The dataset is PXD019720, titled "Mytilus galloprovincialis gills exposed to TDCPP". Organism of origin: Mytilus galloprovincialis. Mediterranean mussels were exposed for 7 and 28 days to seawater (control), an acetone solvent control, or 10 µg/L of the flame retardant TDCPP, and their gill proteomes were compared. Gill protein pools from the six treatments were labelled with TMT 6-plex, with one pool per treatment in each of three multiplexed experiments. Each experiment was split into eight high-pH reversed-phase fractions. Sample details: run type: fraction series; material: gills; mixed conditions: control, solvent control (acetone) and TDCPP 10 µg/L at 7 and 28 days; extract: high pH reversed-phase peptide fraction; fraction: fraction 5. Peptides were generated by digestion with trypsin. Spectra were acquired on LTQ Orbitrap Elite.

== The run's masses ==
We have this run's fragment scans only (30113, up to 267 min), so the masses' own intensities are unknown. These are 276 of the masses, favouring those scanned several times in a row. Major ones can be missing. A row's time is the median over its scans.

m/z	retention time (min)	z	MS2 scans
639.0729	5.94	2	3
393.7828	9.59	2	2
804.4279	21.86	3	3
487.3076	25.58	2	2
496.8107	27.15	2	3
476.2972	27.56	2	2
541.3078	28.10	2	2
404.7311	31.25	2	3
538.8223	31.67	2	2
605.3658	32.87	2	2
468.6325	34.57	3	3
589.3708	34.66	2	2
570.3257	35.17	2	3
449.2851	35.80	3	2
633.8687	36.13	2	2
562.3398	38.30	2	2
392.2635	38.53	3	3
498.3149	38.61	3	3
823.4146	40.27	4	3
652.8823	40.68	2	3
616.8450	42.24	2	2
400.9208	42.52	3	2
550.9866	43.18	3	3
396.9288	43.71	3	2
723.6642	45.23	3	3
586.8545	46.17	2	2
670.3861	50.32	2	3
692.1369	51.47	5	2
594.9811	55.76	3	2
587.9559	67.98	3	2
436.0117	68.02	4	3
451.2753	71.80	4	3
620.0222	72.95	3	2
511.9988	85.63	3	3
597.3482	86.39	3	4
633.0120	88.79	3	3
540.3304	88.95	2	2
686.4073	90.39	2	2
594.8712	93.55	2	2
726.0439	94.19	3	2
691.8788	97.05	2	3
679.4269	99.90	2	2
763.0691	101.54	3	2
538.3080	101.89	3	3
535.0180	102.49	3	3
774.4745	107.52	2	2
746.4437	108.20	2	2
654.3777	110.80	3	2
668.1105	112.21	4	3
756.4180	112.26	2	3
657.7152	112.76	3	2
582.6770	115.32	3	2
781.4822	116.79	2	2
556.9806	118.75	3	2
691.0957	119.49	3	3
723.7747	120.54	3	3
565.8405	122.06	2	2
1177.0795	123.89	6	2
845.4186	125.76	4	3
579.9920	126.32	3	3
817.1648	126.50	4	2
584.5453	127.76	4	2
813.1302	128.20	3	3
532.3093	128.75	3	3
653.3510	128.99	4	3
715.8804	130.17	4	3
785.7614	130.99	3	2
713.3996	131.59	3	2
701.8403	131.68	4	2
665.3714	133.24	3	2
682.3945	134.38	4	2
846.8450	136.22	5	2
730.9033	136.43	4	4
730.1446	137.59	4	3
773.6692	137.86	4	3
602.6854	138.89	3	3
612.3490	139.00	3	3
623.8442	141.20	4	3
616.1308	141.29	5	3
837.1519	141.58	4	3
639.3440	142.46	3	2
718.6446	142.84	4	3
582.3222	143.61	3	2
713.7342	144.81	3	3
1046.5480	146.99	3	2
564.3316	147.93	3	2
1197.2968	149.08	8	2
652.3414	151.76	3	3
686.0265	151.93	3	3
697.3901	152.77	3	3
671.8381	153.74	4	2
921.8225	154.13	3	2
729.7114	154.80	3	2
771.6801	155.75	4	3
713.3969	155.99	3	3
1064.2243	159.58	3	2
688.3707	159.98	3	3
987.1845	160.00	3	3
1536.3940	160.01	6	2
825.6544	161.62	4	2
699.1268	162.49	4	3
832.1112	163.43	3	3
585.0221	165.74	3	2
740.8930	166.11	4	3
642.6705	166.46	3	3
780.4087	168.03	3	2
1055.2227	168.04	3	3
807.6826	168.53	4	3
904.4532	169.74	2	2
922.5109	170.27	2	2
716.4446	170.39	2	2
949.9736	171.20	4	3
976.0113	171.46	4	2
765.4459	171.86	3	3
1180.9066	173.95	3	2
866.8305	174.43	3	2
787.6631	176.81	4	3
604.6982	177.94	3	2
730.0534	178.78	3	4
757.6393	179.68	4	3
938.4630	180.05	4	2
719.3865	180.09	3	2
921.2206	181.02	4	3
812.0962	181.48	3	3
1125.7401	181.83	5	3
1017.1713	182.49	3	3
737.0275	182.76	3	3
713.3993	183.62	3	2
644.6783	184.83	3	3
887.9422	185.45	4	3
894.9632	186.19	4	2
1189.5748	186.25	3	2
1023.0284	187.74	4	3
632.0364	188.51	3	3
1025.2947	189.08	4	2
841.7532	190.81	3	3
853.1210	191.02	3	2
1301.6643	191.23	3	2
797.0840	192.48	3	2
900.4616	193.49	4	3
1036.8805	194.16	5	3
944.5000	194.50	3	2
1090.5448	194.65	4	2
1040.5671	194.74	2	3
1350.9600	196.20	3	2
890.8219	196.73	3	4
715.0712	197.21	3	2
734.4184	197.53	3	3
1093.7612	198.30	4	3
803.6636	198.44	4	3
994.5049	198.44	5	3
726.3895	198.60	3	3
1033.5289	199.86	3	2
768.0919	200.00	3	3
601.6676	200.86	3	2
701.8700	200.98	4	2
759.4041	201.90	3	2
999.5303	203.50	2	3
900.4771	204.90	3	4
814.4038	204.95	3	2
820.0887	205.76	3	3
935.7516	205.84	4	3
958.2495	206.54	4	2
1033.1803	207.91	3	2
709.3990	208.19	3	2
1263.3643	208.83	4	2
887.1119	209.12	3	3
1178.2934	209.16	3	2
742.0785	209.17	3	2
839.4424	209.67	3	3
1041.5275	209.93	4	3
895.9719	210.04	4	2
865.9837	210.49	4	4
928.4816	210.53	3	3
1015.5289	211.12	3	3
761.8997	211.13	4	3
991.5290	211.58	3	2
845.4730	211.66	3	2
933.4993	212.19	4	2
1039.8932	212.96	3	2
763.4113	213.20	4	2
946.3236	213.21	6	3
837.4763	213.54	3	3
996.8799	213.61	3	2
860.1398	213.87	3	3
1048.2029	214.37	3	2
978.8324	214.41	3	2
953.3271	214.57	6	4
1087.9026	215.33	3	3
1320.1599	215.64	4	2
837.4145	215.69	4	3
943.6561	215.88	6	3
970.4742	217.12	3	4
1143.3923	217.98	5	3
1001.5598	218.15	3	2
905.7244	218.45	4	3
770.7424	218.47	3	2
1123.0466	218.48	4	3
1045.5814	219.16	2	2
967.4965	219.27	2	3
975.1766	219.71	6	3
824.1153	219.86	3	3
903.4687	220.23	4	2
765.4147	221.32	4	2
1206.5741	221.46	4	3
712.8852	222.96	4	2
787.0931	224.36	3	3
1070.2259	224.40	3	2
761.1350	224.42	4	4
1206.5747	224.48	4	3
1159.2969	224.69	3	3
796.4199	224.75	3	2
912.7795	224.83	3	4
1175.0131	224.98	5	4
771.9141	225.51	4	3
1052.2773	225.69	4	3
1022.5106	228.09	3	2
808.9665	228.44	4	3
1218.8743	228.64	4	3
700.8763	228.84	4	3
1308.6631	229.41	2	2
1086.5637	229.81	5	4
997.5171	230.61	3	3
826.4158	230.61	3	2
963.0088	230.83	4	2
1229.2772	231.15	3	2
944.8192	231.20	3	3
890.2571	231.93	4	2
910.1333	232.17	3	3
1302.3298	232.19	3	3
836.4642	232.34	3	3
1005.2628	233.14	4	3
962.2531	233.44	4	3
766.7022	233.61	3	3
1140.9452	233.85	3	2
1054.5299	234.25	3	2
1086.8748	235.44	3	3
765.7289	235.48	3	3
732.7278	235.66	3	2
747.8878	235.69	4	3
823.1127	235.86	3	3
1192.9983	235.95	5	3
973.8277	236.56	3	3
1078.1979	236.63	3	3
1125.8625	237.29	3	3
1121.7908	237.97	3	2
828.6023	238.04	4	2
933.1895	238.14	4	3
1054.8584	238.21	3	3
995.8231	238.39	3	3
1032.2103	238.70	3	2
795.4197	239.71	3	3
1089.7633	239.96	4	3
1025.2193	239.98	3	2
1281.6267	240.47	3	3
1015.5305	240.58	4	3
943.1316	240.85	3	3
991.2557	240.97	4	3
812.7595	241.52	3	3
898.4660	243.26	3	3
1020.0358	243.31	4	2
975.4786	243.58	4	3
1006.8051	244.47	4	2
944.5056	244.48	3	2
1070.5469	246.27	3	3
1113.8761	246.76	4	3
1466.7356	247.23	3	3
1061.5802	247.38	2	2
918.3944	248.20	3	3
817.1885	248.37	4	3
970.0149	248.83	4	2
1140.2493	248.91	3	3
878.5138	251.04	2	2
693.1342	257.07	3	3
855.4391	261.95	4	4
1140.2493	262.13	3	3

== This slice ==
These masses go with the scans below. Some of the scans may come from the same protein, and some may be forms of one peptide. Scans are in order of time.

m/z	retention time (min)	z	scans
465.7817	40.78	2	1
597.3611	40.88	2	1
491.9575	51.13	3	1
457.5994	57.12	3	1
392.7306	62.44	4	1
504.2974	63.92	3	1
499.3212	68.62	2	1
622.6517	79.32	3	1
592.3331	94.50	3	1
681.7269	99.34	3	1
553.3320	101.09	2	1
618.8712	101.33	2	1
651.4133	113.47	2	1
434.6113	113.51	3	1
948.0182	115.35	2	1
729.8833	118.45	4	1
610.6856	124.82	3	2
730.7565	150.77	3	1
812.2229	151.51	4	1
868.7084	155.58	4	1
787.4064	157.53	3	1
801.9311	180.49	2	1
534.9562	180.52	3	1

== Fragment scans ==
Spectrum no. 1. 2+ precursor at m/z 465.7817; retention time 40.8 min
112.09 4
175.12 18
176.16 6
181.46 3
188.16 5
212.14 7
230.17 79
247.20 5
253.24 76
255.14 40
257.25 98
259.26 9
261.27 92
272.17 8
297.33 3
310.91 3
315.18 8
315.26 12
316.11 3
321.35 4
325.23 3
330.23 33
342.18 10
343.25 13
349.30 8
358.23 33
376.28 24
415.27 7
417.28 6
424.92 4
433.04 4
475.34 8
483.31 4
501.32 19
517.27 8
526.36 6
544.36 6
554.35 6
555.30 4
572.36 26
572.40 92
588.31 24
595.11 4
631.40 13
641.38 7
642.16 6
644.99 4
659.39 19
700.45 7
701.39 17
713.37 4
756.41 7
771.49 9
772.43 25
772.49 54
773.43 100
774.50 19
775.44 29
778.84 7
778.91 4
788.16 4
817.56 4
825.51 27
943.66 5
Annotated peaks:
- 175.12: y1
- 272.17: y2
- 517.27: y5
- 588.31: y6
- 343.25: b1
- 501.32: b3
- 572.36: b4
- 659.39: b5
- 255.14: y2-NH3
- 342.18: y3-NH3
- 483.31: b3-H2O
- 554.35: b4-H2O
- 641.38: b5-H2O
- 315.26: a1
- 544.36: a4
- 631.40: a5
- 112.09: imm(R-NH3)
- 230.17: cleaved tag
Sequences that fit:
1. [TMT6plex]-IASASPR (confidence 98%)
From: Advillin (MGAL_10B091153, A0A8B6C281)

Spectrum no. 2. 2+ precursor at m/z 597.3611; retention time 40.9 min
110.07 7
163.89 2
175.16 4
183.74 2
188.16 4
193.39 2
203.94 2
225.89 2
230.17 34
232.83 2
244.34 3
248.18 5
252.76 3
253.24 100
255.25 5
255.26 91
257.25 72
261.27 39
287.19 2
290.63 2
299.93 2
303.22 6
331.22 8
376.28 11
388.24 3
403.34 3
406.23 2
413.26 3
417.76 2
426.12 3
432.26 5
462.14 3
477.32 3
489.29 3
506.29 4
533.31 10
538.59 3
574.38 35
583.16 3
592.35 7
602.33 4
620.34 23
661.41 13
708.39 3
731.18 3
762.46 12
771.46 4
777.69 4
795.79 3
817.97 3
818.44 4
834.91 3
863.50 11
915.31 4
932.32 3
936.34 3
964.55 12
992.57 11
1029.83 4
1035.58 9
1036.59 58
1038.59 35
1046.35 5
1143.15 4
Annotated peaks:
- 376.28: y1
- 477.32: y2
- 574.38: y3
- 661.41: y4
- 762.46: y5
- 863.50: y6
- 331.22: b1
- 432.26: b2
- 533.31: b3
- 620.34: b4
- 818.44: b6
- 602.33: b4-H2O
- 303.22: a1
- 592.35: a4
- 230.17: cleaved tag
Sequences that fit:
1. [TMT6plex]-TTTSPTK[TMT6plex] (confidence 99%)
From: EF-hand domain-containing protein (MGAL_10B052765, A0A8B6EQ50)

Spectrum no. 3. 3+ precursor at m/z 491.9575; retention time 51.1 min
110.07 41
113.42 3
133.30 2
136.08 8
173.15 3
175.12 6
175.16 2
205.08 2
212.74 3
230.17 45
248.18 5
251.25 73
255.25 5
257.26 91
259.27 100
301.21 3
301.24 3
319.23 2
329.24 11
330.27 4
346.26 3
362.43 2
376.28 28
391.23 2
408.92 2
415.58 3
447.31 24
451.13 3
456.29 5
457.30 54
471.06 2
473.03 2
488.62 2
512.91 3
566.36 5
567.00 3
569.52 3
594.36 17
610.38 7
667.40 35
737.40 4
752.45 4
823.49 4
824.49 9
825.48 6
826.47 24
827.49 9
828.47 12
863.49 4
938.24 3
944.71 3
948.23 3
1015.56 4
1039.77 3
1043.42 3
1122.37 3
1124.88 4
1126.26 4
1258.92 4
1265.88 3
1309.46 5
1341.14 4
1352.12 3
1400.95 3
Annotated peaks:
- 376.28: y1
- 447.31: y2
- 610.38: y3
- 667.40: y4
- 329.24: b1
- 457.30: b2
- 594.36: b3
- 301.24: a1
- 566.36: a3
- 110.07: imm(H)
- 136.08: imm(Y)
- 230.17: cleaved tag
Sequences that fit:
1. [TMT6plex]-VQHNVGYAK[TMT6plex] (confidence 95%)
From: PAN2 (A0A126Q9B5)

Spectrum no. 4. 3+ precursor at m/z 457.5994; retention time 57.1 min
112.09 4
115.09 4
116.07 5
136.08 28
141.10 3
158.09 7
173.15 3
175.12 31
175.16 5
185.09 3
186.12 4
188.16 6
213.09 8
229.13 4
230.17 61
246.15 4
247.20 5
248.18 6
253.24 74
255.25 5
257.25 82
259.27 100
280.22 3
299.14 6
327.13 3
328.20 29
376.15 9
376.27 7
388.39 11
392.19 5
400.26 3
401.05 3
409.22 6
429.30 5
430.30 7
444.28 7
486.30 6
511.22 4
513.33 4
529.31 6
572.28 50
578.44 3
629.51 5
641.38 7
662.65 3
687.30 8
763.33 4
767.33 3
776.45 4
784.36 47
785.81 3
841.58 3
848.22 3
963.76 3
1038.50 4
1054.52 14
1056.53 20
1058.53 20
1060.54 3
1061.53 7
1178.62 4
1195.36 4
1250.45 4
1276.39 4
Annotated peaks:
- 175.12: y1
- 246.15: y2
- 409.22: y3
- 572.28: y4
- 687.30: y5
- 784.36: y6
- 400.26: b3(2+)
- 158.09: y1-NH3
- 229.13: y2-NH3
- 392.19: y3-NH3
- 767.33: y6-NH3
- 376.15: int. PDY
- 112.09: imm(R-NH3)
- 136.08: imm(Y)
- 230.17: cleaved tag
Sequences that fit:
1. [TMT6plex]-K[TMT6plex]PDYYAR (confidence 99%)
From: N-acetylgalactosamine kinase (MGAL_10B066053, A0A8B6FKZ4)

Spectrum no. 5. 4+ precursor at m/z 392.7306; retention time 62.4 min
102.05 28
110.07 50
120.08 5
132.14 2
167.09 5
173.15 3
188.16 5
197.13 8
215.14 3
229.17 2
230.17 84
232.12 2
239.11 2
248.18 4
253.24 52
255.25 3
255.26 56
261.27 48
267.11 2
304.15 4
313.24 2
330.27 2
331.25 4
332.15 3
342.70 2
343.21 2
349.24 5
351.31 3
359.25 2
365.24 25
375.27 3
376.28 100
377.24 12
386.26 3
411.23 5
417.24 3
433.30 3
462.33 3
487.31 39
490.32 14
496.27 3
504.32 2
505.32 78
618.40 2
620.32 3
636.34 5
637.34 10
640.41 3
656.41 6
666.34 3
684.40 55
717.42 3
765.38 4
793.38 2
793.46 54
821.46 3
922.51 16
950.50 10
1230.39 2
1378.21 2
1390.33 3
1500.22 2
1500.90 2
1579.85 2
Annotated peaks:
- 376.28: y1
- 505.32: y2
- 618.40: y3
- 377.24: b1
- 490.32: b2
- 684.40: b3
- 342.70: b3(2+)
- 821.46: b4
- 411.23: b4(2+)
- 950.50: b5
- 359.25: y1-NH3
- 487.31: y2-H2O
- 349.24: a1
- 462.33: a2
- 656.41: a3
- 793.46: a4
- 922.51: a5
- 239.11: int. HE-CO
- 267.11: int. HE
- 304.15: int. H[Carbamidomethyl]H-CO
- 332.15: int. H[Carbamidomethyl]H
- 110.07: imm(H)
- 120.08: imm(F)
- 230.17: cleaved tag
Sequences that fit:
1. [TMT6plex]-FIH[Carbamidomethyl]HEIEK[TMT6plex] (confidence 90%)
From: Putative C1q domain containing protein MgC1q6 (MgC1q6, F0V443)

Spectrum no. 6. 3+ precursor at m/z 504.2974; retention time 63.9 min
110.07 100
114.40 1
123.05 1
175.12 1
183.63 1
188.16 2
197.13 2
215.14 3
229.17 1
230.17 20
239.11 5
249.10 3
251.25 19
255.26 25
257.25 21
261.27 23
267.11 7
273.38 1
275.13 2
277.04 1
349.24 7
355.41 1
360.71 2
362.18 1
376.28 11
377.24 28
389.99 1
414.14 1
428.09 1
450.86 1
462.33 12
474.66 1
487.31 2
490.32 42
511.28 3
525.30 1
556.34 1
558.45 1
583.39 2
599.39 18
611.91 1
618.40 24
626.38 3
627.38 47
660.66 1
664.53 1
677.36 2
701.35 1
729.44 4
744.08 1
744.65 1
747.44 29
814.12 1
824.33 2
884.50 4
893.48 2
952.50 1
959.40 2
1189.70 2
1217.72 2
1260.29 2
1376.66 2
Relative to scan 5, this peptide measures about 57.02 Da lighter. The peaks in common include that scan's b1, b2, y1 and y3. Moved by the same mass: scan 5's b3 to 627.38, b5 to 893.48.
Annotated peaks:
- 376.28: y1
- 618.40: y3
- 747.44: y4
- 884.50: y5
- 511.28: y6(2+)
- 377.24: b1
- 490.32: b2
- 627.38: b3
- 893.48: b5
- 487.31: y2-H2O
- 729.44: y4-H2O
- 349.24: a1
- 462.33: a2
- 599.39: a3
- 239.11: int. HE-CO
- 249.10: int. HE-H2O
- 267.11: int. HE
- 275.13: int. HH
- 110.07: imm(H)
- 230.17: cleaved tag
Sequences that fit:
1. [TMT6plex]-FIHHEIEK[TMT6plex] (confidence 99%)
From: Putative C1q domain containing protein MgC1q6 (MgC1q6, F0V443)

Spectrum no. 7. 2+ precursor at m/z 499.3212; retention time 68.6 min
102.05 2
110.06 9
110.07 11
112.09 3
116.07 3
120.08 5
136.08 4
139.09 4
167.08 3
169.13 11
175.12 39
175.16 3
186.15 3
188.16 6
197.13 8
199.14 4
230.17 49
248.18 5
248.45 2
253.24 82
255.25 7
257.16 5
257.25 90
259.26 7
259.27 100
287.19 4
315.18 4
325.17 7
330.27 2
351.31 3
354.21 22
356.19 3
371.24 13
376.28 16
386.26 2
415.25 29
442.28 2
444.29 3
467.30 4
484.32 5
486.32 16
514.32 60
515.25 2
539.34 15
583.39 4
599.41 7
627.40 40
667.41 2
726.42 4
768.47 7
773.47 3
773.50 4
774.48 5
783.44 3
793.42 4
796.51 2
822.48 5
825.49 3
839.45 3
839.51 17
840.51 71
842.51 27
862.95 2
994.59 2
Annotated peaks:
- 175.12: y1
- 371.24: y3
- 484.32: y4
- 583.39: y5
- 287.19: b1
- 415.25: b2
- 514.32: b3
- 627.40: b4
- 257.16: y2-NH3
- 354.21: y3-NH3
- 467.30: y4-NH3
- 486.32: a3
- 599.41: a4
- 112.09: imm(R-NH3)
- 230.17: cleaved tag
Sequences that fit:
1. [TMT6plex]-GQVIPVR (confidence 60%)
2. something else (confidence 40%)
From: Dehydrogenase/reductase SDR family member 11 (MGAL_10B077221, A0A8B6CA62), if the peptide is right

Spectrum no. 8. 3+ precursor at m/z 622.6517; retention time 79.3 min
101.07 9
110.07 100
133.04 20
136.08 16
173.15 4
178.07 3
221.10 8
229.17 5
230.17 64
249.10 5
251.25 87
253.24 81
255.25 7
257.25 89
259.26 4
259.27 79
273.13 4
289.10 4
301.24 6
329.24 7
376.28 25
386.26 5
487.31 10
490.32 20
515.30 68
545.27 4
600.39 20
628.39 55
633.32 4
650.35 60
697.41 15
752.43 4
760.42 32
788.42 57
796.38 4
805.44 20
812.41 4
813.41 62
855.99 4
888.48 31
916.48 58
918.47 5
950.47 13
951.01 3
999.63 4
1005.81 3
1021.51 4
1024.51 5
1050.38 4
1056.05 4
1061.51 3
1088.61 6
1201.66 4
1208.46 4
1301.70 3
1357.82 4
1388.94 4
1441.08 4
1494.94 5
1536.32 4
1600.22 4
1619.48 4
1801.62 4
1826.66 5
Annotated peaks:
- 376.28: y1
- 490.32: y2
- 650.35: y3
- 813.41: y4
- 950.47: y5
- 329.24: b1
- 386.26: b2
- 515.30: b3
- 628.39: b4
- 788.42: b5
- 916.48: b6
- 633.32: y3-NH3
- 796.38: y4-NH3
- 1061.51: y6-NH3
- 301.24: a1
- 487.31: a3
- 600.39: a4
- 760.42: a5
- 888.48: a6
- 289.10: int. C[Carbamidomethyl]Q
- 101.07: imm(Q)
- 110.07: imm(H)
- 133.04: imm(C(cam))
- 136.08: imm(Y)
- 230.17: cleaved tag
Sequences that fit:
1. [TMT6plex]-VGELC[Carbamidomethyl]QHYC[Carbamidomethyl]NK[TMT6plex] (confidence 99%)
From: T-complex protein 1 subunit theta (MGAL_10B079740, A0A8B6CDY5)

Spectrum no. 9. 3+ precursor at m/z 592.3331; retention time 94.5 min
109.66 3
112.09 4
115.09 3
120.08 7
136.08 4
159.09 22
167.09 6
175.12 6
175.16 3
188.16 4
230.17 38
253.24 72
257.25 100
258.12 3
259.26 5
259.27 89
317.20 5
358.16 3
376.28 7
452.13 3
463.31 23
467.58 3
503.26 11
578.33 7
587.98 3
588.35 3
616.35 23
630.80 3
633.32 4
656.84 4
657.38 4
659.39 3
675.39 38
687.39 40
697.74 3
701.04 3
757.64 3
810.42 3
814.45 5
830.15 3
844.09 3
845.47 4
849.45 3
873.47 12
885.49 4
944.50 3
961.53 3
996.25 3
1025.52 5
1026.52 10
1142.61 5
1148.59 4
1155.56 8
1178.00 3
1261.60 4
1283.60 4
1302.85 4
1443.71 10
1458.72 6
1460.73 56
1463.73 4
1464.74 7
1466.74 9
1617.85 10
Annotated peaks:
- 376.28: y1
- 463.31: y2
- 578.33: y3
- 675.39: y4
- 317.20: b1
- 503.26: b3
- 616.35: b4
- 687.39: b5
- 873.47: b6
- 944.50: b7
- 656.84: b10(2+)
- 657.38: y4-H2O
- 814.45: y5-NH3
- 885.49: y6-NH3
- 1142.61: y8-NH3
- 588.35: a4
- 659.39: a5
- 845.47: a6
- 112.09: imm(R-NH3)
- 159.09: imm(W)
- 230.17: cleaved tag
Sequences that fit:
1. [TMT6plex]-SGELAWARPDSK[TMT6plex] (confidence 99%)
From: S-adenosylmethionine synthase (MGAL_10B001377, A0A8B6BFG4)

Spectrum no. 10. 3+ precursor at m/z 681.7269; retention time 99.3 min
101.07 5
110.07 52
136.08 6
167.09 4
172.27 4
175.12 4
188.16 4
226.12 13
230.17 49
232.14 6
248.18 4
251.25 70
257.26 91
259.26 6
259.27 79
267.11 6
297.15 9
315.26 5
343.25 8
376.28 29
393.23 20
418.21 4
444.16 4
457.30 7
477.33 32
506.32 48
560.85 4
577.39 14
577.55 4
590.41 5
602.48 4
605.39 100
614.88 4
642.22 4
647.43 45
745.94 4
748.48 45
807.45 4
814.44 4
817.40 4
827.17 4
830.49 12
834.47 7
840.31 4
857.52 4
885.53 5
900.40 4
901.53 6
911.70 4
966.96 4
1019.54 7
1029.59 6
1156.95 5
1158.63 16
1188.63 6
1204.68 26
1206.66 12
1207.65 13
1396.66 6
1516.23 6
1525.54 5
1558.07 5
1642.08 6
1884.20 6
Annotated peaks:
- 376.28: y1
- 477.33: y2
- 590.41: y3
- 647.43: y4
- 748.48: y5
- 885.53: y6
- 393.23: b1
- 506.32: b2
- 605.39: b3
- 830.49: b5
- 901.53: b6
- 1029.59: b7
- 1158.63: b8
- 577.39: a3
- 226.12: int. PQ
- 267.11: int. EH
- 297.15: int. PQA
- 101.07: imm(Q)
- 110.07: imm(H)
- 136.08: imm(Y)
- 230.17: cleaved tag
Sequences that fit:
1. [TMT6plex]-YLVPQAQEHTGITK[TMT6plex] (confidence 99%)
From: endopeptidase La (MGAL_10B003575, A0A8B6GU80)

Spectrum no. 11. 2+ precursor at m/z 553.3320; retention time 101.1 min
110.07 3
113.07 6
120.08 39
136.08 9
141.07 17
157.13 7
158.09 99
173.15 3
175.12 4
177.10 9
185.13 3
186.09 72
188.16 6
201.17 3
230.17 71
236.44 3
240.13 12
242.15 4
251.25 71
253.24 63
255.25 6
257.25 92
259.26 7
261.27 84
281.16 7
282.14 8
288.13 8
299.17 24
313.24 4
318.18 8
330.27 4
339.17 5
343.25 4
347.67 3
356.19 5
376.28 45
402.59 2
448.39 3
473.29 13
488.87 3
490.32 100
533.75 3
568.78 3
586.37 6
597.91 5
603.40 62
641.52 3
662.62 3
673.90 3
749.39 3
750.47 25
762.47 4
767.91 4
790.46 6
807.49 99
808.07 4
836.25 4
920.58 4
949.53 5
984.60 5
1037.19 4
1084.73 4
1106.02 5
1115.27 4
Annotated peaks:
- 376.28: y1
- 490.32: y2
- 603.40: y3
- 750.47: y4
- 807.49: y5
- 920.58: y6
- 186.09: b2
- 299.17: b3
- 356.19: b4
- 473.29: y2-NH3
- 586.37: y3-NH3
- 790.46: y5-NH3
- 281.16: b3-H2O
- 282.14: b3-NH3
- 339.17: b4-NH3
- 158.09: a2
- 157.13: int. AI-CO
- 185.13: int. AI
- 242.15: int. AIG
- 318.18: int. IGF
- 120.08: imm(F)
- 230.17: cleaved tag
Sequences that fit:
1. NAIGFINK[TMT6plex] (confidence 99%)
From: Advillin (MGAL_10B091153, A0A8B6C281)

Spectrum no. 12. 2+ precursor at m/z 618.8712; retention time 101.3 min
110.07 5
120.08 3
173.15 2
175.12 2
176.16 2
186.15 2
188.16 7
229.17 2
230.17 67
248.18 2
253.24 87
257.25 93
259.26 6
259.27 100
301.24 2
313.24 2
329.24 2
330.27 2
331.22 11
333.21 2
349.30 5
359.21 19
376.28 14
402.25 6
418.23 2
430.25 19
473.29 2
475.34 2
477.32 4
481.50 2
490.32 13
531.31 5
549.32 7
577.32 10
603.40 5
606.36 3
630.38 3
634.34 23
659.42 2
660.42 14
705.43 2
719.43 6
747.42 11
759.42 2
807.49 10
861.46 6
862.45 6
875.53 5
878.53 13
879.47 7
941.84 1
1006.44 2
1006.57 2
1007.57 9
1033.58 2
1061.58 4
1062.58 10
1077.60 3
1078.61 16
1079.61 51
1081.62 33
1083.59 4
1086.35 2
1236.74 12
Annotated peaks:
- 376.28: y1
- 490.32: y2
- 603.40: y3
- 660.42: y4
- 807.49: y5
- 878.53: y6
- 359.21: b1
- 430.25: b2
- 577.32: b3
- 634.34: b4
- 747.42: b5
- 861.46: b6
- 473.29: y2-NH3
- 331.22: a1
- 402.25: a2
- 549.32: a3
- 719.43: a5
- 1236.74: precursor
- 120.08: imm(F)
- 230.17: cleaved tag
Sequences that fit:
1. [TMT6plex]-EAFGINK[TMT6plex] (confidence 95%)
From: Translation initiation factor 3 subunit J (MGAL_10B060697, A0A8B6BXP6)

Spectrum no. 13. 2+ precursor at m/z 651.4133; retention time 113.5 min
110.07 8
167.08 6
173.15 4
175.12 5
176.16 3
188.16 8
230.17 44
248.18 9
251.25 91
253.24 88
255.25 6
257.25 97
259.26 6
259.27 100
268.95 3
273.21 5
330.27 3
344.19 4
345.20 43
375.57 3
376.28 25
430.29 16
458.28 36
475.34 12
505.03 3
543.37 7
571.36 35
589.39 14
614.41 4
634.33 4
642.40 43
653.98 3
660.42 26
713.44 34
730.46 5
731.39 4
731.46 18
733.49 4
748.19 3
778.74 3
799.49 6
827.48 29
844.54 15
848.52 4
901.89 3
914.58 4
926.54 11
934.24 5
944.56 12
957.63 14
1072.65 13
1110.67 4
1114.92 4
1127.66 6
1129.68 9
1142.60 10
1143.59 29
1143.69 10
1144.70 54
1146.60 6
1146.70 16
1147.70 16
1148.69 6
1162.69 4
Annotated peaks:
- 376.28: y1
- 475.34: y2
- 589.39: y3
- 660.42: y4
- 731.46: y5
- 844.54: y6
- 957.63: y7
- 345.20: b1
- 458.28: b2
- 571.36: b3
- 642.40: b4
- 713.44: b5
- 827.48: b6
- 926.54: b7
- 430.29: a2
- 543.37: a3
- 614.41: a4
- 799.49: a6
- 230.17: cleaved tag
Sequences that fit:
1. [TMT6plex]-DLLAANVK[TMT6plex] (confidence 99%)
From: Malate dehydrogenase (MGAL_10B049307, Q3S892)

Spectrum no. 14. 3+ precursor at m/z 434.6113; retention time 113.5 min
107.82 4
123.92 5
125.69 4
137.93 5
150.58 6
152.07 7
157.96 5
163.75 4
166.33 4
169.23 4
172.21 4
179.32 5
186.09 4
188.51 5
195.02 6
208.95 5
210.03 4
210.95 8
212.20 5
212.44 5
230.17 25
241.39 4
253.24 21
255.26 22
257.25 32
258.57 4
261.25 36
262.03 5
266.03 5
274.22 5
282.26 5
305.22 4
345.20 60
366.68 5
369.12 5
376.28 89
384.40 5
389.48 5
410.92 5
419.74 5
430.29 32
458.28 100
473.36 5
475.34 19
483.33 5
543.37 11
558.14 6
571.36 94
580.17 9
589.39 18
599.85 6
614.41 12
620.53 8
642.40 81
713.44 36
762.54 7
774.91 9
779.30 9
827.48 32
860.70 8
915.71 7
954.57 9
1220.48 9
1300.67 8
Same neutral mass as scan 13, in a different charge state and at about the same time. The peaks in common include scan 13's b2, b3, b4, b5, b6, y1, y2 and y3.
Annotated peaks:
- 376.28: y1
- 475.34: y2
- 589.39: y3
- 345.20: b1
- 458.28: b2
- 571.36: b3
- 642.40: b4
- 713.44: b5
- 827.48: b6
- 430.29: a2
- 543.37: a3
- 614.41: a4
- 186.09: int. AN
- 230.17: cleaved tag
Sequences that fit:
1. [TMT6plex]-DLLAANVK[TMT6plex] (confidence 99%)
From: Malate dehydrogenase (MGAL_10B049307, Q3S892)

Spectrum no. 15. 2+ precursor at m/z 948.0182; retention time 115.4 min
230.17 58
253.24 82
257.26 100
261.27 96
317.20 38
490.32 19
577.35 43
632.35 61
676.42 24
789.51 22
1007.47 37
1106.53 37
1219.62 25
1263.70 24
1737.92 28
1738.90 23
Annotated peaks:
- 490.32: y3
- 577.35: y4
- 676.42: y5
- 789.51: y6
- 1263.70: y11
- 317.20: b1
- 632.35: b4
- 1007.47: b8
- 1106.53: b9
- 1219.62: b10
- 230.17: cleaved tag
Sequences that fit:
1. [TMT6plex]-SISDAGC[Carbamidomethyl]SVIVSGGK[TMT6plex] (confidence 99%)
From: T-complex protein 1 subunit theta (MGAL_10B079740, A0A8B6CDY5)

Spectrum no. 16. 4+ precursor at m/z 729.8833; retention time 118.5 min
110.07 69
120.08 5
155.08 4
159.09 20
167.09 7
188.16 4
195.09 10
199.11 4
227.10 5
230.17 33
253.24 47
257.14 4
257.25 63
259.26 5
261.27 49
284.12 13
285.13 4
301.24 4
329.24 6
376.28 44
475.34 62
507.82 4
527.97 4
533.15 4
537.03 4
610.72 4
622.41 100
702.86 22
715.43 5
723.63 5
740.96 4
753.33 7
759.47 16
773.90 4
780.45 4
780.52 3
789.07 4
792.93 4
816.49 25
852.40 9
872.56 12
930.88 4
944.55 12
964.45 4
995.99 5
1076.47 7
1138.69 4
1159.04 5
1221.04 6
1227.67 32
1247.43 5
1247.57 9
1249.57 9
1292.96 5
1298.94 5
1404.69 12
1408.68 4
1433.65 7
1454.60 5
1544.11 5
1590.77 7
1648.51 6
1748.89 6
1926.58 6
Annotated peaks:
- 376.28: y1
- 475.34: y2
- 622.41: y3
- 759.47: y4
- 816.49: y5
- 944.55: y7
- 1227.67: y10
- 329.24: b1
- 872.56: b4
- 1404.69: b8
- 702.86: b8(2+)
- 1590.77: b9
- 301.24: a1
- 155.08: int. GP
- 167.09: int. GH-CO
- 195.09: int. GH
- 199.11: int. EP-CO
- 227.10: int. EP
- 257.14: int. HF-CO
- 284.12: int. GPE
- 285.13: int. HF
- 533.15: int. PC[Carbamidomethyl]C[Carbamidomethyl]D
- 110.07: imm(H)
- 120.08: imm(F)
- 159.09: imm(W)
- 230.17: cleaved tag
Sequences that fit:
1. [TMT6plex]-VGK[TMT6plex]EPC[Carbamidomethyl]C[Carbamidomethyl]DWVGPEGAGHFVK[TMT6plex] (confidence 99%)
From: 6-phosphogluconate dehydrogenase, decarboxylating (MGAL_10B021916, A0A8B6H4C2)

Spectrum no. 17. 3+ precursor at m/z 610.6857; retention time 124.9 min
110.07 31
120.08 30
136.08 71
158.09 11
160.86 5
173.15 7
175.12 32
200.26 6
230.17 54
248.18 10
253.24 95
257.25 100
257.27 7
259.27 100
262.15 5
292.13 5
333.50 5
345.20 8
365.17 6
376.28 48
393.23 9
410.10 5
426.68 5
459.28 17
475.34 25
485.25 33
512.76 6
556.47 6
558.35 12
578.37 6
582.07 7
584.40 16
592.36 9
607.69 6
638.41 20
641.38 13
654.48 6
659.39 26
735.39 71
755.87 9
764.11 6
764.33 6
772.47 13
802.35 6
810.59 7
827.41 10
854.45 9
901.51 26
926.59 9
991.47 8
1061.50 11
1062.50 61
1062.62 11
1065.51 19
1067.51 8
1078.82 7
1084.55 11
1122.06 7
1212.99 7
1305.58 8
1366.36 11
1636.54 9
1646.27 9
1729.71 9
Annotated peaks:
- 376.28: y1
- 475.34: y2
- 638.41: y3
- 459.28: b2
- 558.35: b3
- 659.39: b4
- 772.47: b5
- 901.51: b6
- 641.38: b4-H2O
- 136.08: imm(Y)
- 230.17: cleaved tag
Sequences that fit:
1. [TMT6plex]-TQVTIEYQYVK[TMT6plex] (confidence 99%)
From: S-adenosylmethionine synthase (MGAL_10B001377, A0A8B6BFG4)

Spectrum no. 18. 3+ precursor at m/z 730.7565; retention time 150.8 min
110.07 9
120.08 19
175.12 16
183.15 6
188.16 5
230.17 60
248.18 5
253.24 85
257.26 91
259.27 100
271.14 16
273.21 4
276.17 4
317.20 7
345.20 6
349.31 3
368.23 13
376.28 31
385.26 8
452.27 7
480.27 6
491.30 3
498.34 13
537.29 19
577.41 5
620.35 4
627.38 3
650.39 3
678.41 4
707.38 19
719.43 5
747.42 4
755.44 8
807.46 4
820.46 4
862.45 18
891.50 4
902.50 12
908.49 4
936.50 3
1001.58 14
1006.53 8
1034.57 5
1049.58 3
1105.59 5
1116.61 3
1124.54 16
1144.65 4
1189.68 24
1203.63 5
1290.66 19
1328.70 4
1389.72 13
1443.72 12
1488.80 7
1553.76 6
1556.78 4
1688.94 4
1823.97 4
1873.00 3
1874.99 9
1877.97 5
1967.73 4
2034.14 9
Annotated peaks:
- 175.12: y1
- 385.26: y3
- 498.34: y4
- 627.38: y5
- 755.44: y6
- 902.50: y7
- 1001.58: y8
- 1116.61: y9
- 1203.63: y10
- 1290.66: y11
- 1389.72: y12
- 1488.80: y13
- 345.20: b1
- 1189.68: b7
- 368.23: y3-NH3
- 317.20: a1
- 120.08: imm(F)
- 230.17: cleaved tag
Sequences that fit:
1. [TMT6plex]-DK[TMT6plex]VVSSDVFQELPLR (confidence 99%)
From: Programmed cell death protein 4 (MGAL_10B022127, A0A8B6GZ77)

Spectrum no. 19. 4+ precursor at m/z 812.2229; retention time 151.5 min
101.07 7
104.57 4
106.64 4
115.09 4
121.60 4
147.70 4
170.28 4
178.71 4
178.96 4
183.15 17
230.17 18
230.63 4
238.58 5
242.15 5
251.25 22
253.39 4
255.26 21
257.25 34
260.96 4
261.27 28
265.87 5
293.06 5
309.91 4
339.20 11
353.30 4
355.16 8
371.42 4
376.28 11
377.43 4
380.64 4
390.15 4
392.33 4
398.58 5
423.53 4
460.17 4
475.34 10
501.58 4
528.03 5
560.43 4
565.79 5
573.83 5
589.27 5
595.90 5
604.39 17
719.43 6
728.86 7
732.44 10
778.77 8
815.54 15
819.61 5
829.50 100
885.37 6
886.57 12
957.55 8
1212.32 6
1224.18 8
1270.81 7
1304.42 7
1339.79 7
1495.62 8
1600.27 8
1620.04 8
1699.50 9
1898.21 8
Annotated peaks:
- 376.28: y1
- 475.34: y2
- 604.39: y3
- 732.44: y4
- 829.50: y5
- 957.55: y6
- 815.54: b3
- 886.57: b4
- 1339.79: b8
- 339.20: int. PLQ
- 355.16: int. PQE
- 101.07: imm(Q)
- 230.17: cleaved tag
Sequences that fit:
1. [TMT6plex]-IK[TMT6plex]DAPLQDGGVGVEPIQLQPQEVK[TMT6plex] (confidence 90%)
From: Integrin beta (MGAL_10B063818, A0A8B6D8N2)

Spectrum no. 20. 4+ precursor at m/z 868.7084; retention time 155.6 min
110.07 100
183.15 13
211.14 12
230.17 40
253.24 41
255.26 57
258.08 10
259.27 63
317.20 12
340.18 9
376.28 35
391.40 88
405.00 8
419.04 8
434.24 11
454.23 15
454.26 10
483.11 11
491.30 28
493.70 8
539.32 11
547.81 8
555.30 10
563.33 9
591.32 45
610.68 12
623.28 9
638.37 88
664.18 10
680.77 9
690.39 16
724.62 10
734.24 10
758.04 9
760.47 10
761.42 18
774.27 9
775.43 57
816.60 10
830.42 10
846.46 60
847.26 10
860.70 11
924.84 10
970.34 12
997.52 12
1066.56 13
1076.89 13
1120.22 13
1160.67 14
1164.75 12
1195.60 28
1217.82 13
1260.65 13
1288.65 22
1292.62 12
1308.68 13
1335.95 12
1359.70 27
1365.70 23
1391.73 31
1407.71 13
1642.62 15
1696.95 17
Annotated peaks:
- 376.28: y1
- 491.30: y2
- 638.37: y3
- 775.43: y4
- 846.46: y5
- 1288.65: y9
- 1359.70: y10
- 1391.73: y23(2+)
- 317.20: b1
- 454.26: b2
- 591.32: b3
- 690.39: b4
- 761.42: b5
- 1066.56: b8
- 1195.60: b9
- 1308.68: b10
- 563.33: a3
- 183.15: int. PI-CO
- 211.14: int. PI
- 340.18: int. PIE
- 454.23: int. PIEN
- 110.07: imm(H)
- 230.17: cleaved tag
Sequences that fit:
1. [TMT6plex]-SHHVAFSAELTHPIENIAAEEIAHFDK[TMT6plex] (confidence 99%)
From: Putative C1q domain containing protein MgC1q6 (MgC1q6, F0V443)

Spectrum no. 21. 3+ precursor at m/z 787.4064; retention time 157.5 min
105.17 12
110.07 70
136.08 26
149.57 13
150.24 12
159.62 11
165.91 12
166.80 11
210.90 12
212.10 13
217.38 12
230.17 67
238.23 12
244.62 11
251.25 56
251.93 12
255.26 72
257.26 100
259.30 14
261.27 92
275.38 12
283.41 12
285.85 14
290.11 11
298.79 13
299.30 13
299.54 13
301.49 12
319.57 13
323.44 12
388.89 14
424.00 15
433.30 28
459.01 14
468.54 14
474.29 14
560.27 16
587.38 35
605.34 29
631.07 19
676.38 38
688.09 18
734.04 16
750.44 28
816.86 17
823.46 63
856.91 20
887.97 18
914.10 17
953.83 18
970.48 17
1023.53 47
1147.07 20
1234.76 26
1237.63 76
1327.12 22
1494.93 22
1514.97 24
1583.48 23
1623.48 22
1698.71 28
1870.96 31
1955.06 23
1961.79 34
Annotated peaks:
- 433.30: y2
- 605.34: y4
- 676.38: y5
- 823.46: y6
- 474.29: b2
- 587.38: b3
- 750.44: b4
- 1023.53: b7
- 1237.63: b9
- 110.07: imm(H)
- 136.08: imm(Y)
- 230.17: cleaved tag
Sequences that fit:
1. [TMT6plex]-MLIYASDVDYHFAGDGK[TMT6plex] (confidence 99%)
From: Integrin beta (MGAL_10B063818, A0A8B6D8N2)

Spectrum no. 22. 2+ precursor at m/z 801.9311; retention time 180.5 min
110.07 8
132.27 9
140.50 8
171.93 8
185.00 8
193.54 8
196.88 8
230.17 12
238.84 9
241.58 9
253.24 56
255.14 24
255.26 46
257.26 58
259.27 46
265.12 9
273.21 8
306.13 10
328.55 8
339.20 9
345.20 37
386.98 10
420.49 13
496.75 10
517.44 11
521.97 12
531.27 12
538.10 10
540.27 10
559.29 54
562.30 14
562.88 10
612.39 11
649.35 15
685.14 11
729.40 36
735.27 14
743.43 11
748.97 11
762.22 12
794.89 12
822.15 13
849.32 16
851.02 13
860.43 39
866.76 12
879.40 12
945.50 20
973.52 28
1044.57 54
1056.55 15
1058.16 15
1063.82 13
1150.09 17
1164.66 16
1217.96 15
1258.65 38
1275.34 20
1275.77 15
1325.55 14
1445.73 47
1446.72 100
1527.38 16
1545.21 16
Annotated peaks:
- 531.27: y5
- 743.43: y7
- 945.50: y9
- 1044.57: y10
- 1258.65: y12
- 345.20: b1
- 559.29: b3
- 729.40: b5
- 860.43: b6
- 973.52: b7
- 255.14: y2-NH3
- 230.17: cleaved tag
Sequences that fit:
1. [TMT6plex]-DVDVAMLVGAMPR (confidence 99%)
From: Malate dehydrogenase (MGAL_10B049307, Q3S892)

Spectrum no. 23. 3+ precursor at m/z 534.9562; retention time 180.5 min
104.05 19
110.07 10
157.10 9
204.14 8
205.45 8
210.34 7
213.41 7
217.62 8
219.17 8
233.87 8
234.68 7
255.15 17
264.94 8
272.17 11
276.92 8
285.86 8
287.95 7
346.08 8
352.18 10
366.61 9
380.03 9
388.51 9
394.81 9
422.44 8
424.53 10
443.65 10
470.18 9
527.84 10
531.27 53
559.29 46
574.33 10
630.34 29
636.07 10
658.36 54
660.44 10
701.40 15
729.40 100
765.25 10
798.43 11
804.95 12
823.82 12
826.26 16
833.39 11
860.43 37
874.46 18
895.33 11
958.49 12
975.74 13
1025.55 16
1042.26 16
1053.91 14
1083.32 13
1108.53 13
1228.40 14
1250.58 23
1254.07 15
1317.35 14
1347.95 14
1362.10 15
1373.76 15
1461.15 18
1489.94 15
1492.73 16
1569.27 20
The same neutral mass as scan 22, in a different charge state and at about the same time. The peaks in common include that scan's b3, b5, b6 and y5.
Annotated peaks:
- 272.17: y2
- 531.27: y5
- 630.34: y6
- 874.46: y8
- 559.29: b3
- 658.36: b4
- 729.40: b5
- 860.43: b6
- 255.15: y2-NH3
- 701.40: a5
- 104.05: imm(M)
Sequences that fit:
1. [TMT6plex]-DVDVAMLVGAMPR (confidence 99%)
From: Malate dehydrogenase (MGAL_10B049307, Q3S892)

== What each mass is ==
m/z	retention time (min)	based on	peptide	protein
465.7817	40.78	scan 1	[TMT6plex]-IASASPR	Advillin (A0A8B6C281)
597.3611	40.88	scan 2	[TMT6plex]-TTTSPTK[TMT6plex]	EF-hand domain-containing protein (A0A8B6EQ50)
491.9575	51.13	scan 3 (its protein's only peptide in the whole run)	[TMT6plex]-VQHNVGYAK[TMT6plex]	PAN2 (A0A126Q9B5) (rests on one peptide)
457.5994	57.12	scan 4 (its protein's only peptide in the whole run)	[TMT6plex]-K[TMT6plex]PDYYAR	N-acetylgalactosamine kinase (A0A8B6FKZ4) (rests on one peptide)
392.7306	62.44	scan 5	[TMT6plex]-FIH[Carbamidomethyl]HEIEK[TMT6plex]	MgC1q6
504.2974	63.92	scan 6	[TMT6plex]-FIHHEIEK[TMT6plex]	MgC1q6
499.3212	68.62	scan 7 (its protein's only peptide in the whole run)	[TMT6plex]-GQVIPVR (uncertain)	Dehydrogenase/reductase SDR family member 11 (A0A8B6CA62), if the peptide is right (rests on one peptide)
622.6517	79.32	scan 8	[TMT6plex]-VGELC[Carbamidomethyl]QHYC[Carbamidomethyl]NK[TMT6plex]	T-complex protein 1 subunit theta (A0A8B6CDY5)
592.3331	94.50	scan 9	[TMT6plex]-SGELAWARPDSK[TMT6plex]	S-adenosylmethionine synthase (A0A8B6BFG4)
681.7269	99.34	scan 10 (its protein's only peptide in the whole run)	[TMT6plex]-YLVPQAQEHTGITK[TMT6plex]	endopeptidase La (A0A8B6GU80) (rests on one peptide)
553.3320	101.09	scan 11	NAIGFINK[TMT6plex]	Advillin (A0A8B6C281)
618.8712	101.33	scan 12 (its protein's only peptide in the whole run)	[TMT6plex]-EAFGINK[TMT6plex]	Translation initiation factor 3 subunit J (A0A8B6BXP6) (rests on one peptide)
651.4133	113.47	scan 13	[TMT6plex]-DLLAANVK[TMT6plex]	Malate dehydrogenase (Q3S892)
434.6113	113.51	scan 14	[TMT6plex]-DLLAANVK[TMT6plex]	Malate dehydrogenase (Q3S892)
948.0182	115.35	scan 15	[TMT6plex]-SISDAGC[Carbamidomethyl]SVIVSGGK[TMT6plex]	T-complex protein 1 subunit theta (A0A8B6CDY5)
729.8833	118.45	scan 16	[TMT6plex]-VGK[TMT6plex]EPC[Carbamidomethyl]C[Carbamidomethyl]DWVGPEGAGHFVK[TMT6plex]	6-phosphogluconate dehydrogenase, decarboxylating (A0A8B6H4C2)
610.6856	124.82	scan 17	[TMT6plex]-TQVTIEYQYVK[TMT6plex]	S-adenosylmethionine synthase (A0A8B6BFG4)
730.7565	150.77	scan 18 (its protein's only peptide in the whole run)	[TMT6plex]-DK[TMT6plex]VVSSDVFQELPLR	Programmed cell death protein 4 (A0A8B6GZ77) (rests on one peptide)
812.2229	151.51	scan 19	[TMT6plex]-IK[TMT6plex]DAPLQDGGVGVEPIQLQPQEVK[TMT6plex]	Integrin beta (A0A8B6D8N2)
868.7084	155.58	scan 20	[TMT6plex]-SHHVAFSAELTHPIENIAAEEIAHFDK[TMT6plex]	MgC1q6
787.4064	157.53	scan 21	[TMT6plex]-MLIYASDVDYHFAGDGK[TMT6plex]	Integrin beta (A0A8B6D8N2)
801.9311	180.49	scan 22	[TMT6plex]-DVDVAMLVGAMPR	Malate dehydrogenase (Q3S892)
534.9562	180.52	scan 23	[TMT6plex]-DVDVAMLVGAMPR	Malate dehydrogenase (Q3S892)

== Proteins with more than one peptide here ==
- Scans 1 and 11: 2 peptides of Advillin (MGAL_10B091153, A0A8B6C281). These scans cover residues 322-329 and 582-588 of its 794 residues.
- Scans 5, 6 and 20: 2 peptides of Putative C1q domain containing protein MgC1q6 (MgC1q6, F0V443). These scans cover residues 58-65 and 100-126 of its 231 residues.
- Scans 8 and 15: 2 peptides of T-complex protein 1 subunit theta (MGAL_10B079740, A0A8B6CDY5). These scans cover residues 282-307 of its 544 residues.
- Scans 9 and 17: 2 peptides of S-adenosylmethionine synthase (MGAL_10B001377, A0A8B6BFG4). These scans cover residues 186-208 of its 411 residues.
- Scans 13, 14, 22 and 23: 2 peptides of Malate dehydrogenase (MGAL_10B049307, Q3S892). These scans cover residues 80-92 and 100-107 of its 333 residues.
- Scans 19 and 21: 2 peptides of Integrin beta (MGAL_10B063818, A0A8B6D8N2). These scans cover residues 272-295 and 451-467 of its 993 residues.